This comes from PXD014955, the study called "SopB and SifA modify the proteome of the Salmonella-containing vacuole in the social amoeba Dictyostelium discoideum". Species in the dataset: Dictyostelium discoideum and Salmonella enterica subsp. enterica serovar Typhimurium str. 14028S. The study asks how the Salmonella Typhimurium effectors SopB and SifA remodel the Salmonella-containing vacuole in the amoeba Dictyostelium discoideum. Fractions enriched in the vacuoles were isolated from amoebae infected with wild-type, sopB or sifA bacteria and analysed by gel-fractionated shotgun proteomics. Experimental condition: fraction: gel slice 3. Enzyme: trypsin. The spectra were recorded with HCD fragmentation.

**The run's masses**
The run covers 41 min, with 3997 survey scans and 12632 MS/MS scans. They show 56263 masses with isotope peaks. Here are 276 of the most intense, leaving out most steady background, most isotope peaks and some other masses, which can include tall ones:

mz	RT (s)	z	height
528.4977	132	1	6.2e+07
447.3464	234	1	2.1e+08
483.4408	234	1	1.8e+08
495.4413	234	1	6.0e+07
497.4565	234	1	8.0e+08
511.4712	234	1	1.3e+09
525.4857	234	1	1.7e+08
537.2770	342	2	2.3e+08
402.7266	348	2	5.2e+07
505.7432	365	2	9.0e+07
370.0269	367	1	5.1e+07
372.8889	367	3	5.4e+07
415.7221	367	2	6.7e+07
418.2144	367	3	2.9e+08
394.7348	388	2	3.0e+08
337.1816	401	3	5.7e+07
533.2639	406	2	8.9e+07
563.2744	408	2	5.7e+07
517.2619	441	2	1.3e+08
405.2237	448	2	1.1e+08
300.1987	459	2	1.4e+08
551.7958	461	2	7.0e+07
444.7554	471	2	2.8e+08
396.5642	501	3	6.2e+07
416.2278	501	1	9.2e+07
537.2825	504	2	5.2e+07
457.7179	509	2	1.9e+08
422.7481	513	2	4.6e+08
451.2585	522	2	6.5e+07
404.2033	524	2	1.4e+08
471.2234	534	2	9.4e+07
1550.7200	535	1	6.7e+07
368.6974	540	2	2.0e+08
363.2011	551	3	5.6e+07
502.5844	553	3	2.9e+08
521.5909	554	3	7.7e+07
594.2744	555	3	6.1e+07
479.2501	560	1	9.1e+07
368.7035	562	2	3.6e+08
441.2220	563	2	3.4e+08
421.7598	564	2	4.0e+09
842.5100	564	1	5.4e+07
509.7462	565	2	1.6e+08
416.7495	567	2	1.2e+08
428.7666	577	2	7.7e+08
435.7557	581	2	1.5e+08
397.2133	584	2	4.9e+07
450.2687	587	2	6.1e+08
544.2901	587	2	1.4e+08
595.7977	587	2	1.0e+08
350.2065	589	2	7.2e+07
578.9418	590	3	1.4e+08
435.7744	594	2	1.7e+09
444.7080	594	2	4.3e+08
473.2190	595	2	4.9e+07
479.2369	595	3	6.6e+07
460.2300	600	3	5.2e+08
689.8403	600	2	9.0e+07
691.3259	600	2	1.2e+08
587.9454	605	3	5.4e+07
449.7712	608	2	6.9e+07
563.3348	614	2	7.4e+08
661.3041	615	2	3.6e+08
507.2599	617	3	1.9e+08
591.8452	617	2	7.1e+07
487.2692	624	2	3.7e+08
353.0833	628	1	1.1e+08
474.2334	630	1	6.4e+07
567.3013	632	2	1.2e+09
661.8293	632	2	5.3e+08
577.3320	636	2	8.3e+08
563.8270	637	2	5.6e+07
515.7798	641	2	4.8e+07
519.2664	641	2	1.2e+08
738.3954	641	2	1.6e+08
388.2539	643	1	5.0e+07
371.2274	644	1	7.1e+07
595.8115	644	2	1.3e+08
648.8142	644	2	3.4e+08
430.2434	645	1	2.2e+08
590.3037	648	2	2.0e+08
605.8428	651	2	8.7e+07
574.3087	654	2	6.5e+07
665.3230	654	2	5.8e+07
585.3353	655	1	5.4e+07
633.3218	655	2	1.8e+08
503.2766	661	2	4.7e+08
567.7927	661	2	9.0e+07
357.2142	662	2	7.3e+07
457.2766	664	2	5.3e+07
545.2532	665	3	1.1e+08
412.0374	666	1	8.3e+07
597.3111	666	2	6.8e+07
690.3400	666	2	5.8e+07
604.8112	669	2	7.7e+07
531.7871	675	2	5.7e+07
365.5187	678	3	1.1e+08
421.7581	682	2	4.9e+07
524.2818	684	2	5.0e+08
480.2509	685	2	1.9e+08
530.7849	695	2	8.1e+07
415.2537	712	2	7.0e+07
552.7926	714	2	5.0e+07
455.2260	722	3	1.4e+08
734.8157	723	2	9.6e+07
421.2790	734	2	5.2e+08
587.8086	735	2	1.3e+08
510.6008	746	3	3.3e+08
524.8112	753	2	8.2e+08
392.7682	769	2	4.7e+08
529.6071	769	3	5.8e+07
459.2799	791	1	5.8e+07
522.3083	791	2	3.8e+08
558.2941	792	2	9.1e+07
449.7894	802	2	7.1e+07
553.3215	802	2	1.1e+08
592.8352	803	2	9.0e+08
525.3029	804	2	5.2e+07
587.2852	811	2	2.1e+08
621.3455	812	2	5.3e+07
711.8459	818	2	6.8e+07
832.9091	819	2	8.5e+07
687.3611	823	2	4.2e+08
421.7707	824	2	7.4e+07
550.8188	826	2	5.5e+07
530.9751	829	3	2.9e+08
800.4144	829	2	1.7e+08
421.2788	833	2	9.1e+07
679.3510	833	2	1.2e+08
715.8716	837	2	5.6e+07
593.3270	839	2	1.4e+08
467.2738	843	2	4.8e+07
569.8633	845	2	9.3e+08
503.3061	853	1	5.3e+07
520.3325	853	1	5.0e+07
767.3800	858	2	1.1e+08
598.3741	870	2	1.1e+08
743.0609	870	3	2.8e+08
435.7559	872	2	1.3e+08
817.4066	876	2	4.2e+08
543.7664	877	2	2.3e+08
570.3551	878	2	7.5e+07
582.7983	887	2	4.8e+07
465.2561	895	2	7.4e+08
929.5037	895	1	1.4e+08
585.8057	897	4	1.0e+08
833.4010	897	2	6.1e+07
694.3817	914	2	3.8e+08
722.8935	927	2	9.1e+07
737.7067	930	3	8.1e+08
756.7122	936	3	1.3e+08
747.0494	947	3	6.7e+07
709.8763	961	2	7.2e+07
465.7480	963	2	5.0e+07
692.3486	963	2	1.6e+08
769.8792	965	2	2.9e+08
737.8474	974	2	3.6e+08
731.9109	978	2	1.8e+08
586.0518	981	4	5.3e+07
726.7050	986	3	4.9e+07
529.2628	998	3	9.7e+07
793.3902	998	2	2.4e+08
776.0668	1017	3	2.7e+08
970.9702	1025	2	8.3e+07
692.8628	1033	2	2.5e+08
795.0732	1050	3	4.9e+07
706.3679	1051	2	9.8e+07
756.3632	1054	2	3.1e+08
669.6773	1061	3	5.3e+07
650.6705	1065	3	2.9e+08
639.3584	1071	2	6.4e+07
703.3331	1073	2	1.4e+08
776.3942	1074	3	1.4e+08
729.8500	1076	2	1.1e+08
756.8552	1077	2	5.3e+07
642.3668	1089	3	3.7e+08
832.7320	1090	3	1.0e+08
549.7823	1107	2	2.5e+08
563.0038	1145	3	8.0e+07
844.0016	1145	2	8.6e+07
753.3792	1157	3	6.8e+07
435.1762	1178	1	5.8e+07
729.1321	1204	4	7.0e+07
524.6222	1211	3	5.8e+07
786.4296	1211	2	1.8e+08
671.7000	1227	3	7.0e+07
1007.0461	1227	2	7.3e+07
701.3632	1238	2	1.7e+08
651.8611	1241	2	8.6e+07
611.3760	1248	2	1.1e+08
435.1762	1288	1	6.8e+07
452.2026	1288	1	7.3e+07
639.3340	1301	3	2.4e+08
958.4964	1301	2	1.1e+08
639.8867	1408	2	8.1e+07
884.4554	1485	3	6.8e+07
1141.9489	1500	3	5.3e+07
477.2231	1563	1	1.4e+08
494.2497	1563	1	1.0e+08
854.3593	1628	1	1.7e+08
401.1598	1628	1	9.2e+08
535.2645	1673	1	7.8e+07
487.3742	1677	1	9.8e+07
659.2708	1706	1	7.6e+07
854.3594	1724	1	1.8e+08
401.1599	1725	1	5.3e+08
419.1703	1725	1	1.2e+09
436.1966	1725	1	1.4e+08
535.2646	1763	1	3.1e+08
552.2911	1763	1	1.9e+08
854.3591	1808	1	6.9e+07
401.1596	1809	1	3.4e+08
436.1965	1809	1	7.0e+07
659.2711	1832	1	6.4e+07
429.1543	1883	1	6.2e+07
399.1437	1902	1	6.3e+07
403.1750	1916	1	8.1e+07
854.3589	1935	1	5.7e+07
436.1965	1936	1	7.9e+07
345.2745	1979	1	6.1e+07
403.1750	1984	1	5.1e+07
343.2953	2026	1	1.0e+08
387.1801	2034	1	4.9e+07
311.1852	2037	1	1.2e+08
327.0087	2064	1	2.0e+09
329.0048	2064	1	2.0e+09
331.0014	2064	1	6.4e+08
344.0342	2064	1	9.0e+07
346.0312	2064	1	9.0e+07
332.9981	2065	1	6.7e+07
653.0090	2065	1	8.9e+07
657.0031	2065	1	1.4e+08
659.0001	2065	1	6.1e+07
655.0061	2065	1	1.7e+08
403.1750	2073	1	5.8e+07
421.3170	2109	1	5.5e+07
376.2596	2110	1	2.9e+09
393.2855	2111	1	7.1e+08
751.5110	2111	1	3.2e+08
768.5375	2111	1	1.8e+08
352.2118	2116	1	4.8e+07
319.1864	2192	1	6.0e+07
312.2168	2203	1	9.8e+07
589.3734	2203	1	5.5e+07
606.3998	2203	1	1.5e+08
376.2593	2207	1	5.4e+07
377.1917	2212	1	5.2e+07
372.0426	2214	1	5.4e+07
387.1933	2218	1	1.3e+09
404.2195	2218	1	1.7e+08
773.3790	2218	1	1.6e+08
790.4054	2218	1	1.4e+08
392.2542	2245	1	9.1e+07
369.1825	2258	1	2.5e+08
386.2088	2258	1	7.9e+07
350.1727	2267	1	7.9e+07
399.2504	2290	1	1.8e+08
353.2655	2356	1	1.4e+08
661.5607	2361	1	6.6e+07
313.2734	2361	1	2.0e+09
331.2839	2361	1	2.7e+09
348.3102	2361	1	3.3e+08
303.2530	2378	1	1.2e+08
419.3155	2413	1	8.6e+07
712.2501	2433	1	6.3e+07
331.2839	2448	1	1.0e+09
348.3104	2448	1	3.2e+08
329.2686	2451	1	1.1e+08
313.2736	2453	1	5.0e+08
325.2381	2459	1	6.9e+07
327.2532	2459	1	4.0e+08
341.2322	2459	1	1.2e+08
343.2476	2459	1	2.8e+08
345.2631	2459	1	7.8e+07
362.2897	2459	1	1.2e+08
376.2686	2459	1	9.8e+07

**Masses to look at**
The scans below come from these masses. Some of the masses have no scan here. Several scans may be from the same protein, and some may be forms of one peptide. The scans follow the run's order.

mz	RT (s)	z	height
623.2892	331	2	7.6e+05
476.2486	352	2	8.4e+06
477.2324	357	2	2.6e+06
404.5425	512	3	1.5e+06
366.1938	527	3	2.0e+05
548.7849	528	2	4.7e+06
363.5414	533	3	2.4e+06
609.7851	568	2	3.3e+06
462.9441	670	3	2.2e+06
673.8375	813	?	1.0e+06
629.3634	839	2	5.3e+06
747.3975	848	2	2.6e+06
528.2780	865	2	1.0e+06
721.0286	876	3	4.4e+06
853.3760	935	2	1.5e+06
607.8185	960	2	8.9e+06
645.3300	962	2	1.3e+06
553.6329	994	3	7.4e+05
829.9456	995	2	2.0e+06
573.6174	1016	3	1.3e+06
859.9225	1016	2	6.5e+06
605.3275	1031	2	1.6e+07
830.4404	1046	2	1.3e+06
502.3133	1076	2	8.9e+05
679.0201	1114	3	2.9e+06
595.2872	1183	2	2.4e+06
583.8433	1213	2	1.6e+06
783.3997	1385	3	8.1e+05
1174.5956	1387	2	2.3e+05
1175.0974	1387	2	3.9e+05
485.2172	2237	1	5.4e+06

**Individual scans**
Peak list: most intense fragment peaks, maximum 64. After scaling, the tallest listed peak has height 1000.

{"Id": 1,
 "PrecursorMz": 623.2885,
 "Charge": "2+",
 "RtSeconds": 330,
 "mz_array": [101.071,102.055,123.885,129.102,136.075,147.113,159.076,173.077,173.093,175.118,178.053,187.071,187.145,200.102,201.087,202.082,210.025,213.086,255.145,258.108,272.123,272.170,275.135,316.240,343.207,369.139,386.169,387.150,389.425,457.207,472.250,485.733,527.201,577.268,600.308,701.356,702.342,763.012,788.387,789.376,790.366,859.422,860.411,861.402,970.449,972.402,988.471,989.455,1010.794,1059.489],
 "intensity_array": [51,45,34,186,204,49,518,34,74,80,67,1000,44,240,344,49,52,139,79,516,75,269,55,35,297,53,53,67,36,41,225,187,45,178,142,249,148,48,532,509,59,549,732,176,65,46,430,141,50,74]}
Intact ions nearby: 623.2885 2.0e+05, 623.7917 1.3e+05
Candidates:
* DAAQ(deam)ASTQEAPR 98%
Assignments:
mz,ion
187.071,b2
859.422,y8
788.387,y7
159.076,a2
258.108,b3
988.471,y9
201.087,int AQ(deam)
343.207,y3
272.170,y2
701.356,y6
472.250,y4
485.733,y9-H2O(2+)
600.308,y5
175.118,y1
255.145,y2-NH3
272.123,int AAQ(deam)
173.093,int AQ(deam)-CO
387.150,b4
970.449,y9-H2O
369.139,b4-H2O
101.071,immonium Q
102.055,immonium E

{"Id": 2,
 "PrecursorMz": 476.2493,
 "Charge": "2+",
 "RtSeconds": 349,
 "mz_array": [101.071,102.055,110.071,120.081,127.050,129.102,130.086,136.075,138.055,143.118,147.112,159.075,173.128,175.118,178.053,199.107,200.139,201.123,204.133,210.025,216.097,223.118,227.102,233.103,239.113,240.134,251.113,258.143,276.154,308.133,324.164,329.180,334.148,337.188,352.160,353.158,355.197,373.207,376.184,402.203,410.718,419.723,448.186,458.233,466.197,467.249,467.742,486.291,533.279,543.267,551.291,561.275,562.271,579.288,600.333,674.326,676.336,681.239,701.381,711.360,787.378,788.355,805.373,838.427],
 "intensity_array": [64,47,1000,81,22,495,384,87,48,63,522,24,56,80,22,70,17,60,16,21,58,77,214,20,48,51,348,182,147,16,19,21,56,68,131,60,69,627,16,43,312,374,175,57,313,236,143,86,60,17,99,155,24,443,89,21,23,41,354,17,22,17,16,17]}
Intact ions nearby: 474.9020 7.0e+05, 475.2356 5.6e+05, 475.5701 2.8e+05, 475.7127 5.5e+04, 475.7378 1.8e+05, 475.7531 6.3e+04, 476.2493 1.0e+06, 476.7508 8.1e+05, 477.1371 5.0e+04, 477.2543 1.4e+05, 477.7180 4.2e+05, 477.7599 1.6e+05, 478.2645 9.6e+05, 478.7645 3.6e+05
Candidates:
* (ac)-AHTNLPEK 99%
Assignments:
mz,ion
110.071,immonium H
373.207,y3
147.112,y1
129.102,y1-H2O
579.288,b5
130.086,y1-NH3
419.723,y7(2+)
701.381,y6
251.113,b2
410.718,y7-H2O(2+)
227.102,int PE
258.143,y2-H2O
561.275,b5-H2O
276.154,y2
352.160,b3
551.291,a5
600.333,y5
486.291,y4
223.118,a2
199.107,int PE-CO
355.197,y3-H2O
353.158,int HTN
216.097,int TN
334.148,b3-H2O
239.113,int HT
102.055,immonium E
676.336,b6
787.378,b7-H2O
329.180,int TNL
233.103,b2-H2O
324.164,a3
788.355,b7-NH3

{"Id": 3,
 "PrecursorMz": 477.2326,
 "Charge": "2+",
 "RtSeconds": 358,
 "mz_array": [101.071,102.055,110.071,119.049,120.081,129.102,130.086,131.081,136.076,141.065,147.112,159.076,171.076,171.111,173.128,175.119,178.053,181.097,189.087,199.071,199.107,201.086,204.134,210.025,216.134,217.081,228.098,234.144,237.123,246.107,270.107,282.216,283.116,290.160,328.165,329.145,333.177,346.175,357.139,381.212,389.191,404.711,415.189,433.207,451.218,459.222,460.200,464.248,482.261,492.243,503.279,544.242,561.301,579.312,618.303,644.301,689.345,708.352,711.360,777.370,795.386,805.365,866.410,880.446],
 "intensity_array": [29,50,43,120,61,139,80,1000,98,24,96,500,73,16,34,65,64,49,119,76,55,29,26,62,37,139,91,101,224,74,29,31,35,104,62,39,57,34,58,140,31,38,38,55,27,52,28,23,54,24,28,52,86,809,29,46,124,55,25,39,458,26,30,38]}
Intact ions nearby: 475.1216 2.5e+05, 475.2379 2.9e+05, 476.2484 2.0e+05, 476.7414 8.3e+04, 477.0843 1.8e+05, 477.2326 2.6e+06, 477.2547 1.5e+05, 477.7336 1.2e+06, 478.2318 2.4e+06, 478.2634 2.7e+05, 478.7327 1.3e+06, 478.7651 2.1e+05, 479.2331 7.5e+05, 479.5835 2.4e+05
Candidates:
* SASEPTFSK 99%
Assignments:
mz,ion
131.081,a2
579.312,y5
159.076,b2
795.386,y7
381.212,y3
217.081,int SE
129.102,y1-H2O
189.087,int SE-CO
290.160,y5(2+)
234.144,y2
147.112,y1
228.098,b3-H2O
561.301,y5-H2O
130.086,y1-NH3
199.071,int SE-H2O
246.107,b3
328.165,int PTF-H2O
120.081,immonium F
357.139,b4-H2O
199.107,int PT
433.207,int PTFS
708.352,y6
482.261,y4
102.055,immonium E
181.097,int PT-H2O
777.370,y7-H2O
216.134,y2-H2O
346.175,int PTF
389.191,y7-H2O(2+)
141.065,b2-H2O
464.248,y4-H2O
171.111,int PT-CO

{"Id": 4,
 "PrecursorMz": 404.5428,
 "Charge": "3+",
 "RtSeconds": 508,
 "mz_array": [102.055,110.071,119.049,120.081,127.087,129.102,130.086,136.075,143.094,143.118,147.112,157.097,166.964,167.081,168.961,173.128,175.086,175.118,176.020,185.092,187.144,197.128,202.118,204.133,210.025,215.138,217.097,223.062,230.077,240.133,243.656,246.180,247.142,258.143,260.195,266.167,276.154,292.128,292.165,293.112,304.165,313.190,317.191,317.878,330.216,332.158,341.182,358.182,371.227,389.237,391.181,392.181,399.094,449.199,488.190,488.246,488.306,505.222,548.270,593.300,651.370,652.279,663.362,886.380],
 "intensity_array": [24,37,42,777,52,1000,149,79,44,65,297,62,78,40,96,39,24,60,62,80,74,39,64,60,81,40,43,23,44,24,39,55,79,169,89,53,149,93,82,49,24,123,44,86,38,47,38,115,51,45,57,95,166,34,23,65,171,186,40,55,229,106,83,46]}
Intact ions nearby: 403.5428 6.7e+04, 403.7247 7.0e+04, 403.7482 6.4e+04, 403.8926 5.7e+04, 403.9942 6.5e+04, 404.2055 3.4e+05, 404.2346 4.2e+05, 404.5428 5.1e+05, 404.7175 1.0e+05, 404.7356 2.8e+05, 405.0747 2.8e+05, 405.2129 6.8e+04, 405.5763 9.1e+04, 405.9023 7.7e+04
Candidates:
* VKPSFFNDEK as its M+1 isotope 99%
Assignments:
mz,ion
129.102,y1-H2O
120.081,immonium F
147.112,y1
505.222,y4
258.143,y2-H2O
276.154,y2
130.086,y1-NH3
391.181,y3
332.158,int PSF
886.380,y7
102.055,immonium E
488.190,y4-NH3

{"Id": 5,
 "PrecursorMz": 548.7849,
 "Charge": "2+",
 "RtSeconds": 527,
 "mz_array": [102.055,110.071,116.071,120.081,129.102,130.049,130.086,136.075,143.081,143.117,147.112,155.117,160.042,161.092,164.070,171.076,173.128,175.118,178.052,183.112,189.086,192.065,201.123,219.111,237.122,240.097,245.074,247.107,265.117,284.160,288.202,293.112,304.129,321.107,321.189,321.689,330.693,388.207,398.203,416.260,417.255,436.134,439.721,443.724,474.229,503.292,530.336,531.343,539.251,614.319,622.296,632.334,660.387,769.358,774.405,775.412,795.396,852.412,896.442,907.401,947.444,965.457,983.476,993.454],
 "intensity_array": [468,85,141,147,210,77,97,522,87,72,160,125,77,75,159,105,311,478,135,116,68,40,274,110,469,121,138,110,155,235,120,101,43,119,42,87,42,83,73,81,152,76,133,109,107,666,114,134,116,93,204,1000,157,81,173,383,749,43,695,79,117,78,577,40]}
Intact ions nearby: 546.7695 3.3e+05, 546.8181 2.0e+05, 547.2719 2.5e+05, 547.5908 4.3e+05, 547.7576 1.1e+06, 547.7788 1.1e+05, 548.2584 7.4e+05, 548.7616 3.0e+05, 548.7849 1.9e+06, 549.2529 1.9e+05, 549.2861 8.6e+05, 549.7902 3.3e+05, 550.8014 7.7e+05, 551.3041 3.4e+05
Candidates:
* LSTYESQLR 99%
Assignments:
mz,ion
632.334,y5
795.396,y6
896.442,y7
503.292,y4
983.476,y8
136.075,immonium Y
175.118,y1
237.122,int TY-CO
102.055,immonium E
173.128,a2
201.123,b2
284.160,b3-H2O
265.117,int TY
439.721,y7-H2O(2+)
288.202,y2
183.112,b2-H2O
247.107,int TY-H2O
171.076,int ST-H2O
293.112,int YE
614.319,y5-H2O
416.260,y3
965.457,y8-H2O
161.092,int ST-CO
398.203,y6(2+)
189.086,int ST

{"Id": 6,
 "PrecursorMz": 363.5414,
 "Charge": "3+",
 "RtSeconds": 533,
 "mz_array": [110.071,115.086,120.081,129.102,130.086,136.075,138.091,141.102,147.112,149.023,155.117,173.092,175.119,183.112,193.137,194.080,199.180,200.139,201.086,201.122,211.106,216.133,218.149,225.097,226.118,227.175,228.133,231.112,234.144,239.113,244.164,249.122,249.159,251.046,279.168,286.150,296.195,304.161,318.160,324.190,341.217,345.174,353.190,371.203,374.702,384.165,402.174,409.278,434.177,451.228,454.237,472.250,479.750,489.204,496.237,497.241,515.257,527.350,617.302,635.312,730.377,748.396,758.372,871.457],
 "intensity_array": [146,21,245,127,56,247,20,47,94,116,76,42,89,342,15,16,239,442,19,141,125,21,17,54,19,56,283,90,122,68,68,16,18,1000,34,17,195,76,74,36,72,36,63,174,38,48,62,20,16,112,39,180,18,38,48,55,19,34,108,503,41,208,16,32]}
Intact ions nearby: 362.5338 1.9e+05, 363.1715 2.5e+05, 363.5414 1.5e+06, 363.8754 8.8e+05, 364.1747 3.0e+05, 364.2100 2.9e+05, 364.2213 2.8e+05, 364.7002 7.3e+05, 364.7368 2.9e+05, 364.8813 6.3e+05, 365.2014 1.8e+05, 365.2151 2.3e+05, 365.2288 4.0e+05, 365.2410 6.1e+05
Candidates:
* LNLIYTHSK 99%
Assignments:
mz,ion
635.312,y5
200.139,a2
228.133,b2
136.075,immonium Y
199.180,int LI-CO
748.396,y6
472.250,y4
371.203,y3
110.071,immonium H
129.102,y1-H2O
211.106,b2-NH3
234.144,y2
617.302,y5-H2O
147.112,y1
318.160,y5(2+)
341.217,b3
239.113,int TH
353.190,y3-H2O
402.174,int YTH
130.086,y1-NH3
227.175,int LI
225.097,int HS
384.165,int YTH-H2O
454.237,y4-H2O
489.204,int YTHS
374.702,y6(2+)
324.190,b3-NH3
216.133,y2-H2O
515.257,int IYTH
479.750,y8-NH3(2+)

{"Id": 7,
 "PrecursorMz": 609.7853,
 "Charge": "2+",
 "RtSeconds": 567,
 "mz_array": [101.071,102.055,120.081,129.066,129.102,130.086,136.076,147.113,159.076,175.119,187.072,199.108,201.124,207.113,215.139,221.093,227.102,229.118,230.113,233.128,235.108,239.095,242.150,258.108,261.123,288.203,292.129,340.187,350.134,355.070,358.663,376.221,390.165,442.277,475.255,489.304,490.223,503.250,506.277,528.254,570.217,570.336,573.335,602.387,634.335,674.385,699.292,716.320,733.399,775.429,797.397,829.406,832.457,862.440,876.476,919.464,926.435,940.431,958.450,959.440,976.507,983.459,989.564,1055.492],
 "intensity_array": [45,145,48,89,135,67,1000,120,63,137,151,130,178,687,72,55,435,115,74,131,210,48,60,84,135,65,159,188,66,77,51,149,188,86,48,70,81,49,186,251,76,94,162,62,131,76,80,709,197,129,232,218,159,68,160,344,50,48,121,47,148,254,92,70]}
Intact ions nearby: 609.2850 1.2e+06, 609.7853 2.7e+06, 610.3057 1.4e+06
Candidates:
* YPELPENNDK 99%
Assignments:
mz,ion
136.076,immonium Y
716.320,y6
528.254,y9(2+)
829.406,y7
390.165,b3
340.187,int PEL
102.055,immonium E
261.123,b2
129.102,y1-H2O
233.128,a2
958.450,y8
147.113,y1
490.223,y4
699.292,y6-NH3
570.217,int PENND
1055.492,y9
130.086,y1-NH3
358.663,y6(2+)
503.250,b4
475.255,a4
940.431,y8-H2O

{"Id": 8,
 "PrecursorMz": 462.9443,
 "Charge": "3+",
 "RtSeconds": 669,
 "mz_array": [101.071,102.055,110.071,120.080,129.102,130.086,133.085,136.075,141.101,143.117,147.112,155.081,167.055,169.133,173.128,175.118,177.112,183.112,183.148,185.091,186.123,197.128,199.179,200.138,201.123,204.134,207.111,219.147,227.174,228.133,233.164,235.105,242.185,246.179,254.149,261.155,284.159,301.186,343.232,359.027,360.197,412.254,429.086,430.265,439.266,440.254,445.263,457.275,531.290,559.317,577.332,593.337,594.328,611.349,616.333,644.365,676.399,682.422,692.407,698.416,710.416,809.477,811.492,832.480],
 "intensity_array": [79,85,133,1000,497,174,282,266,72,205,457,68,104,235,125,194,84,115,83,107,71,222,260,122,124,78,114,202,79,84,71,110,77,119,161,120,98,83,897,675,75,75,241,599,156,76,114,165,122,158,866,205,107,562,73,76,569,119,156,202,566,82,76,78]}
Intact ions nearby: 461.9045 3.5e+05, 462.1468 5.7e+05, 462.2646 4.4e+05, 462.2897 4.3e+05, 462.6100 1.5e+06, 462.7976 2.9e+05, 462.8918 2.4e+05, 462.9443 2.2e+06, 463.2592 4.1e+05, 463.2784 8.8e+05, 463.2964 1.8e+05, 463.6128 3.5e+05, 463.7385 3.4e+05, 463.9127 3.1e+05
Candidates:
* KLNTPGVVFSPVK as its M+1 isotope 99%
Assignments:
mz,ion
120.080,immonium F
343.232,y3
577.332,y5
430.265,y4
676.399,y6
710.416,b7
611.349,b6
129.102,y1-H2O
147.112,y1
169.133,int PV-CO
197.128,int PV
593.337,b6-H2O
130.086,y1-NH3
457.275,b4
254.149,int PGV
559.317,y5-H2O
692.407,b7-H2O
439.266,b4-H2O
200.138,int LN-CO
246.179,y2
682.422,a7
207.111,int FS-CO
235.105,int FS
185.091,int SP
284.159,int SPV
228.133,int LN
809.477,b8
242.185,b2
412.254,y4-H2O
155.081,int PG

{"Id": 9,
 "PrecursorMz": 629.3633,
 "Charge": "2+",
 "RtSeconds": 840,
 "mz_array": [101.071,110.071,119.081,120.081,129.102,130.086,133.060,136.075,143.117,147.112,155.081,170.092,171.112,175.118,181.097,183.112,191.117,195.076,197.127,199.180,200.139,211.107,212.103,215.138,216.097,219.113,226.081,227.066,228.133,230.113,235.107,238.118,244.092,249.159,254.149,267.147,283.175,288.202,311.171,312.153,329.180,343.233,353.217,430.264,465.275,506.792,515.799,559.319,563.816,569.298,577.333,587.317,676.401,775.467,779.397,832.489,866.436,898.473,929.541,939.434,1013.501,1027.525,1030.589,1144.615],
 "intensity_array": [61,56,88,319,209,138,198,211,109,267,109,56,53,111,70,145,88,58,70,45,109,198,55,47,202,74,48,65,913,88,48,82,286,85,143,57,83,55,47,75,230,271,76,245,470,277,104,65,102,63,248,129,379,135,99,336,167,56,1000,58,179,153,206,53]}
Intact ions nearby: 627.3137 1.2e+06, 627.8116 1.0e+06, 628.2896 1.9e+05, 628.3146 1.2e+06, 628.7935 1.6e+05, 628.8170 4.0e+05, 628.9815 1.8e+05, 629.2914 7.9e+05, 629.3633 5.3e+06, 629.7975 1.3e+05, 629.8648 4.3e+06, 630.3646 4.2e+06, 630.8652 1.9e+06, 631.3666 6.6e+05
Candidates:
* LNTPGVVFSPVK 99%
Assignments:
mz,ion
929.541,y9
228.133,b2
465.275,y9(2+)
676.401,y6
832.489,y8
120.081,immonium F
506.792,y10-H2O(2+)
343.233,y3
147.112,y1
577.333,y5
430.264,y4
329.180,b3
129.102,y1-H2O
1030.589,y10
216.097,int NT
211.107,b2-NH3
254.149,int PGV
130.086,y1-NH3
775.467,y7
587.317,int PGVVFS
155.081,int PG
200.139,a2
515.799,y10(2+)
563.816,y11-H2O(2+)
353.217,int PGVV
312.153,b3-NH3
197.127,int PV
559.319,y5-H2O
235.107,int FS
311.171,b3-H2O

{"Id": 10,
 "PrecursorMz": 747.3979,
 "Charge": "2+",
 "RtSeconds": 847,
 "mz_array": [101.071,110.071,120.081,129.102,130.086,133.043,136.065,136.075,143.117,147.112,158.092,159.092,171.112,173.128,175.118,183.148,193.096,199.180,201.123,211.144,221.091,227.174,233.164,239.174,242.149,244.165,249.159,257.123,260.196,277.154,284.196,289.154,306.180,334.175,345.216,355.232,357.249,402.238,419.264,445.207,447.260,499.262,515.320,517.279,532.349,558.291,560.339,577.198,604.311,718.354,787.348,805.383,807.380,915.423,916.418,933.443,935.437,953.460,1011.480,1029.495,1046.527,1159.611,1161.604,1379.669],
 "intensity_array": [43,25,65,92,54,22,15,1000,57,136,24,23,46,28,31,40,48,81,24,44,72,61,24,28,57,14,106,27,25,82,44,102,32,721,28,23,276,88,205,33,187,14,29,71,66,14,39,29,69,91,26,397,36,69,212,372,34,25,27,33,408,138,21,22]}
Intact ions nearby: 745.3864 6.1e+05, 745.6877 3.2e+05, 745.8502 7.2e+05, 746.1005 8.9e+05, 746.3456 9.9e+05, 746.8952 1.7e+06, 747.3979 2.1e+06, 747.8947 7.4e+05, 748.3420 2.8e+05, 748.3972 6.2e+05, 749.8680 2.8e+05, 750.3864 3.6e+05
Candidates:
* LGYLLQSNSC(cam)PLK as its M+1 isotope 99%
Assignments:
mz,ion
136.075,immonium Y
334.175,b3
1046.527,y9
805.383,y7
933.443,y8
357.249,y3
916.418,y8-NH3
419.264,a4
447.260,b4
1159.611,y10
147.112,y1
249.159,int YL-CO
129.102,y1-H2O
718.354,y6
277.154,int YL
199.180,int LL-CO
221.091,int GY
517.279,y4
604.311,y5
532.349,a5
227.174,int LL
143.117,a2
242.149,int LQ
130.086,y1-NH3
193.096,int GY-CO
171.112,b2
211.144,int PL
101.071,immonium Q
183.148,int PL-CO
560.339,b5
1029.495,y9-NH3
306.180,a3
260.196,y2
355.232,int LLQ
133.043,immonium C(cam)

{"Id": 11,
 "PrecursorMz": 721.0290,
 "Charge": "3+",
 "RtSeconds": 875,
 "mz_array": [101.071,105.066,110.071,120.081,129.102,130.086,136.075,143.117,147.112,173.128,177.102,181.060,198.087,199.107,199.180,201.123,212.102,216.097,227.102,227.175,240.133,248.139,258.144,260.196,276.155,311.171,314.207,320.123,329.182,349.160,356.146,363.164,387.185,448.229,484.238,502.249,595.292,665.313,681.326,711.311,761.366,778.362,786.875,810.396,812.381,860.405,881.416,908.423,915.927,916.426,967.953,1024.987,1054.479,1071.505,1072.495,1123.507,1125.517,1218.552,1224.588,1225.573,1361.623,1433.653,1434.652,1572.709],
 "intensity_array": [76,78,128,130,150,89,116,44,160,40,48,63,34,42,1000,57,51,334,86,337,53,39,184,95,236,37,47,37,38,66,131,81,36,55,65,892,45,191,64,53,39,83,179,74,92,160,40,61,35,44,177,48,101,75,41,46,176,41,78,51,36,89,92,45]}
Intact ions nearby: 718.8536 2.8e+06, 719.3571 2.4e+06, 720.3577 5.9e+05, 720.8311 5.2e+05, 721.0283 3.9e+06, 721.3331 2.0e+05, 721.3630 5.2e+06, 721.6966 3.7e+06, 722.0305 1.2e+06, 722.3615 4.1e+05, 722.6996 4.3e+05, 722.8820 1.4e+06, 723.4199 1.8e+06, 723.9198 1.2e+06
Candidates:
* LLSQFPNHVANQFYPEEK 99%
Assignments:
mz,ion
199.180,a2
502.249,y4
227.175,b2
216.097,int SQ
276.155,y2
665.313,y5
258.144,y2-H2O
786.875,y13(2+)
967.953,y16(2+)
1125.517,y9
147.112,y1
860.405,y14(2+)
129.102,y1-H2O
356.146,int PEE
120.081,immonium F
110.071,immonium H
136.075,immonium Y
1054.479,y8
812.381,y6
130.086,y1-NH3
227.102,int PE
778.362,y13-NH3(2+)
363.164,int SQF
1224.588,y10
101.071,immonium Q
349.160,int PNH
484.238,y4-H2O
681.326,y11(2+)
201.123,int LS
448.229,int PNHV
212.102,int PN
314.207,b3
916.426,y15-NH3(2+) iso1
199.107,int PE-CO
173.128,int LS-CO
329.182,int LSQ
311.171,int LSQ-H2O
387.185,y3-H2O
915.927,y15-NH3(2+)
198.087,int SQ-H2O

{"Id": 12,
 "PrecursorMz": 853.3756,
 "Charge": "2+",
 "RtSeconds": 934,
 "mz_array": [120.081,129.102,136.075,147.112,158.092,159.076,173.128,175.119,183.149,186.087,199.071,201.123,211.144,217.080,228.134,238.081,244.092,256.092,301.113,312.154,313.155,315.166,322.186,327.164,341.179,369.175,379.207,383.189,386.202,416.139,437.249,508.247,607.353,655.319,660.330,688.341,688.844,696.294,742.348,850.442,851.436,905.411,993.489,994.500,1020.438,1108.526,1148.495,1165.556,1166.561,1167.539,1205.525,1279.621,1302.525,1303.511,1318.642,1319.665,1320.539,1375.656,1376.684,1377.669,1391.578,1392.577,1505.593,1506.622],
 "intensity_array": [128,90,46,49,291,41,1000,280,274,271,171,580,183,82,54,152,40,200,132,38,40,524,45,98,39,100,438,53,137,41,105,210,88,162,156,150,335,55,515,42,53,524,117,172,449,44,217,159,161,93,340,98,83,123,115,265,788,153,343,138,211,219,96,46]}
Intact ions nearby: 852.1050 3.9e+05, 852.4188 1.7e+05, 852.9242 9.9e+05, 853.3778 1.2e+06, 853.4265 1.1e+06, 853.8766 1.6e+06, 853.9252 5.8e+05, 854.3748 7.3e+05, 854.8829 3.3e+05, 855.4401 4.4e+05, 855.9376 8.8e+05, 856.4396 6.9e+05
Candidates:
* SLNAN(deam)GQDYSFEGFR 90%
Assignments:
mz,ion
173.128,a2
1320.539,y11
201.123,b2
315.166,b3
905.411,y7
742.348,y6
1020.438,y8
379.207,y3
1205.525,y10
158.092,y1-NH3
175.119,y1
186.087,int NA
1392.577,y12 iso1
1148.495,y9
1391.578,y12
508.247,y4
655.319,y5
386.202,b4
301.113,int NAN(deam)
120.081,immonium F
1303.511,y11-NH3
369.175,b4-NH3
1302.525,y11-H2O
696.294,y12(2+)
228.134,int LN
136.075,immonium Y
322.186,y2
416.139,int N(deam)GQD
244.092,int QD

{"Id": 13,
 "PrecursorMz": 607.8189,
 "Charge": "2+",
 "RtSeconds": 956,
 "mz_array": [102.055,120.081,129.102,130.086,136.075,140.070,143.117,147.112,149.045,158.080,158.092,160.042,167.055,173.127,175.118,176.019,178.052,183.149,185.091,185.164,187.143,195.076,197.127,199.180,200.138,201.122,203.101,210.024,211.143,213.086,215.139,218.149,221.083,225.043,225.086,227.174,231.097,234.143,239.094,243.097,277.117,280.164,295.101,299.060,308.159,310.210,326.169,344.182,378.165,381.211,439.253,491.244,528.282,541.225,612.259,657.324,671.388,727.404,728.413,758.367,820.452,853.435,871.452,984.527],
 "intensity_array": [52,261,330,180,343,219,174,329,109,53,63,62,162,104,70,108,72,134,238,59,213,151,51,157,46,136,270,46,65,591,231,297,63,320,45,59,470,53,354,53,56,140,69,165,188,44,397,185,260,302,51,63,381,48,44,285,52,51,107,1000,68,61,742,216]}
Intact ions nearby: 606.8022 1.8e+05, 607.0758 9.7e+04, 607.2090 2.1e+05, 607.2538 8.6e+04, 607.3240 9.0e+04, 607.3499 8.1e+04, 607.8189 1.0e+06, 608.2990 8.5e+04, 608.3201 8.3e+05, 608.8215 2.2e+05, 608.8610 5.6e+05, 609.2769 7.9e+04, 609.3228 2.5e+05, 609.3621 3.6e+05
Candidates:
* ETILTEFYAK 99%
Assignments:
mz,ion
758.367,y6
871.452,y7
213.086,b2-H2O
231.097,b2
326.169,b3-H2O
528.282,y4
136.075,immonium Y
129.102,y1-H2O
147.112,y1
381.211,y3
218.149,y2
657.324,y5
203.101,a2
120.081,immonium F
378.165,int TEF
215.139,int TI
984.527,y8
187.143,int TI-CO
344.182,b3
130.086,y1-NH3
199.180,int IL-CO
201.122,y2-NH3
491.244,int LTEF
853.435,y7-H2O
227.174,int IL
277.117,int EF
102.055,a1
439.253,b4-H2O
197.127,int TI-H2O
541.225,int TEFY
200.138,y2-H2O

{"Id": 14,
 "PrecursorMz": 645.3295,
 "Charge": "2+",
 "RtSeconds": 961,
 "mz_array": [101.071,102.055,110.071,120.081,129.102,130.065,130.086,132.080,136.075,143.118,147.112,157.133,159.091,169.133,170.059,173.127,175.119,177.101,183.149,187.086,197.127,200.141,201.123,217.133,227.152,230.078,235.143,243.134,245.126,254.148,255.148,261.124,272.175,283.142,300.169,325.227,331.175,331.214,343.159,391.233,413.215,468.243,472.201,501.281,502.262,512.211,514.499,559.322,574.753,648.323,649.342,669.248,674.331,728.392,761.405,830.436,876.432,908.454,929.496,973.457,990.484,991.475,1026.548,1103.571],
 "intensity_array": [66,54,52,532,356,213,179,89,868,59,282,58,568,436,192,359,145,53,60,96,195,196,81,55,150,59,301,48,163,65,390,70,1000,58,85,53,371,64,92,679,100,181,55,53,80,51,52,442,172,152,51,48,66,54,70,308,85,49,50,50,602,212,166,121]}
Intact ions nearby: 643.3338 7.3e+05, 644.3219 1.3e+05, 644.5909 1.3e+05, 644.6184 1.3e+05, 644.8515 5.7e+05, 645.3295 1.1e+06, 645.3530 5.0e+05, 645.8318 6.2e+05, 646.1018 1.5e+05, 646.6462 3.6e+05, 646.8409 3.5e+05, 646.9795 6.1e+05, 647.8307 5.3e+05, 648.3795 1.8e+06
Candidates:
* WINDIEQPFK 99%
Assignments:
mz,ion
272.175,a2
391.233,y3
990.484,y8
159.091,immonium W
120.081,immonium F
129.102,y1-H2O
147.112,y1
468.243,int IEQP
130.086,y1-NH3
648.323,y5
1103.571,y9
343.159,int IND
876.432,y7
300.169,b2
502.262,y4-NH3
761.405,y6
101.071,immonium Q
472.201,int NDIE
102.055,immonium E
501.281,y4-H2O
512.211,b4-NH3
973.457,y8-NH3

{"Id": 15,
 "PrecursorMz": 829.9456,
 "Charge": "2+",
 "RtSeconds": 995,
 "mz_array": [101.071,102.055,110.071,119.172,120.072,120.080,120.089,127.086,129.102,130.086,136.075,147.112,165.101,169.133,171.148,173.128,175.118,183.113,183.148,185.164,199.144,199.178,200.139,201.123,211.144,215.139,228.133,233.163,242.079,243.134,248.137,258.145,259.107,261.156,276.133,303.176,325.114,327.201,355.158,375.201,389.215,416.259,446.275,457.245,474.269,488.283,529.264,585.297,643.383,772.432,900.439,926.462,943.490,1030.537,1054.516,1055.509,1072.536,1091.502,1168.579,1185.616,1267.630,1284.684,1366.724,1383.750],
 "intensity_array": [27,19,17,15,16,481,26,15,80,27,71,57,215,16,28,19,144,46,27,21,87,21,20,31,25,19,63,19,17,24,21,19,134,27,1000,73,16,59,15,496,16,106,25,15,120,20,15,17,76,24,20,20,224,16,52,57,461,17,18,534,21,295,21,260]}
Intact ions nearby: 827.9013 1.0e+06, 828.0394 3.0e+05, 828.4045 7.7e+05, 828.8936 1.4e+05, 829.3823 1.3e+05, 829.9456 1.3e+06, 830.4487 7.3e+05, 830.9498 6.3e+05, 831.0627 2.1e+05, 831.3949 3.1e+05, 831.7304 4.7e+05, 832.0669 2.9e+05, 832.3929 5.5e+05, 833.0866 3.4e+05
Candidates:
* FQVVIENGENILQR 99%
Assignments:
mz,ion
276.133,b2
1185.616,y10
375.201,b3
120.080,immonium F
1072.536,y9
1284.684,y11
1383.750,y12
943.490,y8
175.118,y1
259.107,b2-NH3
474.269,b4
416.259,y3
199.144,int VV
643.383,y5
303.176,y2
228.133,int QV
327.201,int QVV
1055.509,y9-NH3
1054.516,y9-H2O
171.148,int VV-CO
101.071,immonium Q
446.275,a4
772.432,y6
243.134,int IE
1366.724,y12-NH3
248.137,a2
200.139,int QV-CO
926.462,y8-NH3
215.139,int IE-CO
102.055,immonium E
457.245,b4-NH3

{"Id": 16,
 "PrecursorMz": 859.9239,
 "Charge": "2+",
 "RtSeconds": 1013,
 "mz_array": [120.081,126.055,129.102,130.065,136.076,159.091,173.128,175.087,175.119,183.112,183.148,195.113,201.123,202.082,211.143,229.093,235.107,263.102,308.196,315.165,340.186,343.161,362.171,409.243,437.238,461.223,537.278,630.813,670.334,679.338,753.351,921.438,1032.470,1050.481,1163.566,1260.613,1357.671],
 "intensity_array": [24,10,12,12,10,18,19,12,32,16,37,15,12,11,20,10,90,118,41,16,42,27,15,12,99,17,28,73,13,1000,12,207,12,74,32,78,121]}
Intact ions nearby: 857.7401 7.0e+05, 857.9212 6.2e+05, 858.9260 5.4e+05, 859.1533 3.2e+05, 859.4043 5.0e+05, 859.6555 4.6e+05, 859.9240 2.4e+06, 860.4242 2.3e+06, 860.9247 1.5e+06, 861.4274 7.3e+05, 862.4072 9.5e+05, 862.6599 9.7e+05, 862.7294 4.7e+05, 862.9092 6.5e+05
Candidates:
* DFVPPIEPASESQFR 99%
Assignments:
mz,ion
679.338,y12(2+)
921.438,y8
1357.671,y12
263.102,b2
437.238,int PPIE
235.107,a2
1260.613,y11
1050.481,y9
630.813,y11(2+)
340.186,int PIE
308.196,int PPI
183.148,int PI-CO
175.119,y1
1163.566,y10
537.278,y4
120.081,immonium F
211.143,int PI
461.223,y8(2+)
362.171,b3
195.113,int PP
670.334,y12-H2O(2+)
753.351,y6
1032.470,y9-H2O

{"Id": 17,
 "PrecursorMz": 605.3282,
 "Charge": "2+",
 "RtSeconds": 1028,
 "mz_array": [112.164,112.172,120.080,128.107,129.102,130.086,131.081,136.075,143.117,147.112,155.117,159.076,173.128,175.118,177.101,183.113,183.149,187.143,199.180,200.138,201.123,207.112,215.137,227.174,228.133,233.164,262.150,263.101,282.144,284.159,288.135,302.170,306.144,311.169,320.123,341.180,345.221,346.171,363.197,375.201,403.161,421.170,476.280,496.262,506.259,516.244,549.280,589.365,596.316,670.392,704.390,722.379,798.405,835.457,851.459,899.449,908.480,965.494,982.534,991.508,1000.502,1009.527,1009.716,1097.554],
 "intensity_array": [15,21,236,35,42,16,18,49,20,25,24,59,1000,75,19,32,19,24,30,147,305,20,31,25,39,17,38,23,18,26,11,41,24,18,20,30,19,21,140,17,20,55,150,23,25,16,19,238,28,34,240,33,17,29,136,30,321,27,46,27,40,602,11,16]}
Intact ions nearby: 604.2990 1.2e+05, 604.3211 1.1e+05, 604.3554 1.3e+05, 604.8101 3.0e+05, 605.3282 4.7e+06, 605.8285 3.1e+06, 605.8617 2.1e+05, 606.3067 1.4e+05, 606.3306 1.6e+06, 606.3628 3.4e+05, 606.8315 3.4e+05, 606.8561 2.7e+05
Candidates:
* SITGFDLLTSR 99%
Assignments:
mz,ion
173.128,a2
1009.527,y9
908.480,y8
201.123,b2
704.390,y6
589.365,y5
120.080,immonium F
476.280,y4
363.197,y3
851.459,y7
175.118,y1
159.076,int TG
421.170,int TGFD
302.170,b3
262.150,y2
183.113,b2-H2O
215.137,int IT
199.180,int LL-CO
341.180,b4-H2O
596.316,p-H2O(2+)
991.508,y9-H2O
284.159,b3-H2O
227.174,int LL
506.259,b5
187.143,int IT-CO
306.144,int TGF
263.101,int FD
496.262,y9-H2O(2+)
346.171,y3-NH3
320.123,int GFD
131.081,int TG-CO
288.135,int TGF-H2O

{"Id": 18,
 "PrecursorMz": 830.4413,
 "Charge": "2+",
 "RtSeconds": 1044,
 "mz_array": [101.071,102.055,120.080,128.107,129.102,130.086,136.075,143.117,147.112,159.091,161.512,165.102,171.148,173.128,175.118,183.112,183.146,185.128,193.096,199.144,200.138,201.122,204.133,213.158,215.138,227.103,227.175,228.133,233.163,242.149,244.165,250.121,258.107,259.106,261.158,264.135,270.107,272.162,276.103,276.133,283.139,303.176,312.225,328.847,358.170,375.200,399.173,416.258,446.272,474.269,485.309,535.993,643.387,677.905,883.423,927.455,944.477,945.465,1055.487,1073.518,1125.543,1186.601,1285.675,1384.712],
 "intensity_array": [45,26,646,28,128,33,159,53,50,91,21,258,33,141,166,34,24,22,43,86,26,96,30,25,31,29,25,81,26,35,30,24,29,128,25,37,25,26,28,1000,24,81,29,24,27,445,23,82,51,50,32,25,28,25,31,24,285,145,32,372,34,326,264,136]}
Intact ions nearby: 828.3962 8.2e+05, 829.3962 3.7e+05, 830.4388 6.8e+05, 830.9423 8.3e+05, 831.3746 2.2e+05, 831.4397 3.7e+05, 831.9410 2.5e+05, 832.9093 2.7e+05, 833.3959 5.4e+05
Compared with scan 15, this peptide measures about 0.99 Da heavier. Recurring here: scan 15's b2, b3, b4, y1, y2, y3 and y5. Shifted by that mass: scan 15's y8 to 944.477, y9 to 1073.518, y10 to 1186.601, y11 to 1285.675.
Candidates:
* FQVVIEN(deam)GENILQR 90%
Assignments:
mz,ion
276.133,b2
120.080,immonium F
375.200,b3
1073.518,y9
1186.601,y10
944.477,y8
1285.675,y11
175.118,y1
259.106,b2-NH3
199.144,int VV
416.258,y3
228.133,int QV
303.176,y2
446.272,a4
474.269,b4
101.071,immonium Q
242.149,int LQ
171.148,int VV-CO
312.225,int VVI
643.387,y5
102.055,immonium E
200.138,int QV-CO
213.158,int VI
227.175,int IL
927.455,y8-NH3

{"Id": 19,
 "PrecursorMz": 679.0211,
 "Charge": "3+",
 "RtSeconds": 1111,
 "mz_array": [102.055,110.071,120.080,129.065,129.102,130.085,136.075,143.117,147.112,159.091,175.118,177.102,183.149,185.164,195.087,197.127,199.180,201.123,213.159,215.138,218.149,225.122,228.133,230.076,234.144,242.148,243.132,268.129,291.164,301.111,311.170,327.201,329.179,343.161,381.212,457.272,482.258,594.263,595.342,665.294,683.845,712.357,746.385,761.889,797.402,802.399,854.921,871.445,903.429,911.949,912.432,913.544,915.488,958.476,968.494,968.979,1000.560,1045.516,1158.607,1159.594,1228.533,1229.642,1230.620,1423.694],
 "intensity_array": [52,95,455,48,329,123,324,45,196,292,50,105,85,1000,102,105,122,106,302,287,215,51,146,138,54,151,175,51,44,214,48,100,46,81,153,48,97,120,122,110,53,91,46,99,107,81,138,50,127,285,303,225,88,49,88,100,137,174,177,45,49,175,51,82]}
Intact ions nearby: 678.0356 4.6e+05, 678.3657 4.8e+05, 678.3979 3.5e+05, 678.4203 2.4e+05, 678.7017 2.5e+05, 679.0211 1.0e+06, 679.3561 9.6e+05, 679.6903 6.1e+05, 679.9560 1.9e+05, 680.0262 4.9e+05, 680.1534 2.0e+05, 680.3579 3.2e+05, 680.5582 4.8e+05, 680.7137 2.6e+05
Candidates:
* VLNDAVGHALSSFELTYAK 99%
Assignments:
mz,ion
185.164,a2
120.080,immonium F
129.102,y1-H2O
136.075,immonium Y
213.159,b2
215.138,int LT
911.949,y17(2+)
218.149,y2
301.111,int NDA
147.112,y1
1158.607,y10
243.132,int EL
1229.642,y11
1045.516,y9
381.212,y3
228.133,int LN
854.921,y16(2+)
230.076,int ND
903.429,y17-NH3(2+)
130.085,y1-NH3
595.342,y5
797.402,y15(2+)
201.123,y2-NH3
197.127,int LT-H2O
195.087,int GH
327.201,b3
761.889,y14(2+)
482.258,y4
110.071,immonium H
712.357,y13(2+)
968.494,y18(2+)
1423.694,y13
343.161,int LND
683.845,y12(2+)
102.055,immonium E
225.122,int EL-H2O
871.445,y7
958.476,y8

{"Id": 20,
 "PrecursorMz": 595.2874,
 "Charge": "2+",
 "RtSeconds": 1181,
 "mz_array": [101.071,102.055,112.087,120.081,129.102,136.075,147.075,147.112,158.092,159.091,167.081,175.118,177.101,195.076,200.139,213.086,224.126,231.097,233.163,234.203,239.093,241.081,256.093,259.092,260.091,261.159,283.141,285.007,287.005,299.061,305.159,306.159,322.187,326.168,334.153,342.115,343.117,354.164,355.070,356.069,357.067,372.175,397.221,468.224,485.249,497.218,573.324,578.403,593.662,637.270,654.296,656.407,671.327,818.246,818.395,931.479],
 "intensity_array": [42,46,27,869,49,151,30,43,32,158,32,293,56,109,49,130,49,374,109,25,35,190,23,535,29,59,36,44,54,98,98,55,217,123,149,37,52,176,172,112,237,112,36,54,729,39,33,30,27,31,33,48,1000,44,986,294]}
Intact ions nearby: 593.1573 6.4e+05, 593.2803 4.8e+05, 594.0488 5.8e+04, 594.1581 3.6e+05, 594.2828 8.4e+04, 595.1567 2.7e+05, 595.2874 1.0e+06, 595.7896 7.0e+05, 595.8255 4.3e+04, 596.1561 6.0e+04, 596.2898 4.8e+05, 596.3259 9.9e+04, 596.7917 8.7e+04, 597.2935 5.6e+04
Candidates:
* EEIFWYFR 99%
Assignments:
mz,ion
671.327,y4
818.395,y5
120.081,immonium F
485.249,y3
259.092,b2
231.097,a2
931.479,y6
175.118,y1
322.187,y2
241.081,b2-H2O
354.164,b3-H2O
159.091,immonium W
136.075,immonium Y
334.153,int FW
372.175,b3
233.163,int IF-CO
305.159,y2-NH3
261.159,int IF
306.159,int FW-CO
468.224,y3-NH3
102.055,a1
497.218,int FWY
654.296,y4-NH3
158.092,y1-NH3
112.087,immonium R-NH3

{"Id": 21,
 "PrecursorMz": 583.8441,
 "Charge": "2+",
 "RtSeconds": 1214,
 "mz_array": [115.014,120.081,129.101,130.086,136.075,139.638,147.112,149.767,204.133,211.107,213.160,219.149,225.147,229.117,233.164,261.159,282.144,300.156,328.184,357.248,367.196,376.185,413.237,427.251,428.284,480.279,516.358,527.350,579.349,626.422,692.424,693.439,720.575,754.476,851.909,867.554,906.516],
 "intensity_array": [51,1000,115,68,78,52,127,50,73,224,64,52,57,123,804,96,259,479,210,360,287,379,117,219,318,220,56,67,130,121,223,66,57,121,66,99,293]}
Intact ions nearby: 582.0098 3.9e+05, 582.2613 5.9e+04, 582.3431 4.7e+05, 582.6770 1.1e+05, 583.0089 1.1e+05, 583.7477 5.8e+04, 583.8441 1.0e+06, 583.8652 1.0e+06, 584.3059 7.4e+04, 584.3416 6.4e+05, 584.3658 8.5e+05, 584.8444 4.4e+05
Candidates:
* FLDVLVLYGK 99%
Assignments:
mz,ion
120.081,immonium F
233.164,a2
376.185,b3
906.516,y8
367.196,y3
692.424,y6
480.279,y4
427.251,int DVLV
328.184,int LDV
579.349,y5
147.112,y1
229.117,int LD
129.101,y1-H2O
261.159,b2
136.075,immonium Y
204.133,y2
130.086,y1-NH3
213.160,int VL

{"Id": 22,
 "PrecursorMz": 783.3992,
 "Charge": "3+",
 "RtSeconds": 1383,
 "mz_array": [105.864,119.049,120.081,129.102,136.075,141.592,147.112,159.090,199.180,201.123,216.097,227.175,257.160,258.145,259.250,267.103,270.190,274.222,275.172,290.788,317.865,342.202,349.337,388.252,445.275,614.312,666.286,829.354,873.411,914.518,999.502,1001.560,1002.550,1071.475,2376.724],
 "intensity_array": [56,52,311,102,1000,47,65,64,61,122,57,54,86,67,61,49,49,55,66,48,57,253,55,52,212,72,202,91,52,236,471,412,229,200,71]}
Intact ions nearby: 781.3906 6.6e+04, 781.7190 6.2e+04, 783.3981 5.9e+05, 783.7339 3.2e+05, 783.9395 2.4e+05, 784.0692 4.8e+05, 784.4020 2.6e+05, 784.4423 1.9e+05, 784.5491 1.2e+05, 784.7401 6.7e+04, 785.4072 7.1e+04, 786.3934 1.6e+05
Candidates:
* M(ox)IQNYYLEYISGADILGLQK 90%
Assignments:
mz,ion
136.075,immonium Y
1001.560,y10
342.202,int DIL
914.518,y9
445.275,y4
666.286,b5
1071.475,b8
201.123,int IS
129.102,y1-H2O
829.354,b6
257.160,y2-H2O
258.145,y2-NH3
275.172,y2
147.112,y1
199.180,int IL-CO
216.097,int SGA
227.175,int IL
388.252,y3

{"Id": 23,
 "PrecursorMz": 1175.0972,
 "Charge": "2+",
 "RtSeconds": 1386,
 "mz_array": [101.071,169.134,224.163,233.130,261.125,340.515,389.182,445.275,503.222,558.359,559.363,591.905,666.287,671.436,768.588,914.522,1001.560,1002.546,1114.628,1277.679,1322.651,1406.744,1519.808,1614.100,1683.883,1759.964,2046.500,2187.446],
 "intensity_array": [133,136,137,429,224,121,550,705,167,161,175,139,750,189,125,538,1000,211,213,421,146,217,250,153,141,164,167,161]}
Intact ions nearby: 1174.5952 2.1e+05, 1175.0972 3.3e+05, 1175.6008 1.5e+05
Candidates:
* M(ox)IQNYYLEYISGADILGLQK as its M+1 isotope 99%
Assignments:
mz,ion
1001.560,y10
666.287,b5
445.275,y4
389.182,b3
914.522,y9
233.130,a2
1277.679,y12
1519.808,y14
261.125,b2
1406.744,y13
1114.628,y11
671.436,y6
559.363,y5 iso1
503.222,b4
558.359,y5
101.071,immonium Q

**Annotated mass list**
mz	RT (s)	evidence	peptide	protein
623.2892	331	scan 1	DAAQ(deam)ASTQEAPR	napA
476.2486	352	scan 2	(ac)-AHTNLPEK	napA
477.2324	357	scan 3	SASEPTFSK	napA
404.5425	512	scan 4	VKPSFFNDEK as its M+1 isotope	napA
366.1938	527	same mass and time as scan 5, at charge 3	LSTYESQLR	napA
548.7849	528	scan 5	LSTYESQLR	napA
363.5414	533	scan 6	LNLIYTHSK	napA
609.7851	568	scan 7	YPELPENNDK	napA
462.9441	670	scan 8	KLNTPGVVFSPVK as its M+1 isotope	napA
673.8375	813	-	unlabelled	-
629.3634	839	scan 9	LNTPGVVFSPVK	napA
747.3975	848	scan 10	LGYLLQSNSC(cam)PLK as its M+1 isotope	napA
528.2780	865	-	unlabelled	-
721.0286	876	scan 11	LLSQFPNHVANQFYPEEK	napA
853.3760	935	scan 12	SLNAN(deam)GQDYSFEGFR	napA
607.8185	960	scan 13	ETILTEFYAK	napA
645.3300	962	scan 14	WINDIEQPFK	napA
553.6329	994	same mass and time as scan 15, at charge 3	FQVVIENGENILQR	napA
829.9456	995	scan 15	FQVVIENGENILQR	napA
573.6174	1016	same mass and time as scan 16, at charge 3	DFVPPIEPASESQFR	napA
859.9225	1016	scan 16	DFVPPIEPASESQFR	napA
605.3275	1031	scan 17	SITGFDLLTSR	napA
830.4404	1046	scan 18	FQVVIEN(deam)GENILQR	napA
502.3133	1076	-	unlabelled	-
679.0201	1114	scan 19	VLNDAVGHALSSFELTYAK	napA
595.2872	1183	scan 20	EEIFWYFR	napA
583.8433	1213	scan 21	FLDVLVLYGK	napA
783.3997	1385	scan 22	M(ox)IQNYYLEYISGADILGLQK	napA
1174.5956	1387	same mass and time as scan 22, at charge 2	M(ox)IQNYYLEYISGADILGLQK	napA
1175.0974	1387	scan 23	M(ox)IQNYYLEYISGADILGLQK as its M+1 isotope	napA
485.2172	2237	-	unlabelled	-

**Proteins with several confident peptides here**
- Scans 1, 2, 3, 4, 5, 6, 7, 8, 9, 10, 11, 12, 13, 14, 15, 16, 17, 18, 19, 20, 21, 22 and 23: 21 peptides of Nck-associated protein 1 homolog (napA, Q869Q3). These scans cover residues 2-23, 36-45, 57-77, 128-137, 164-172, 176-185, 193-211, 322-333, 376-383, 428-447, 474-488, 494-506, 517-525, 575-592, 654-668, 744-752, 775-784 and 821-833 of its 1160 residues.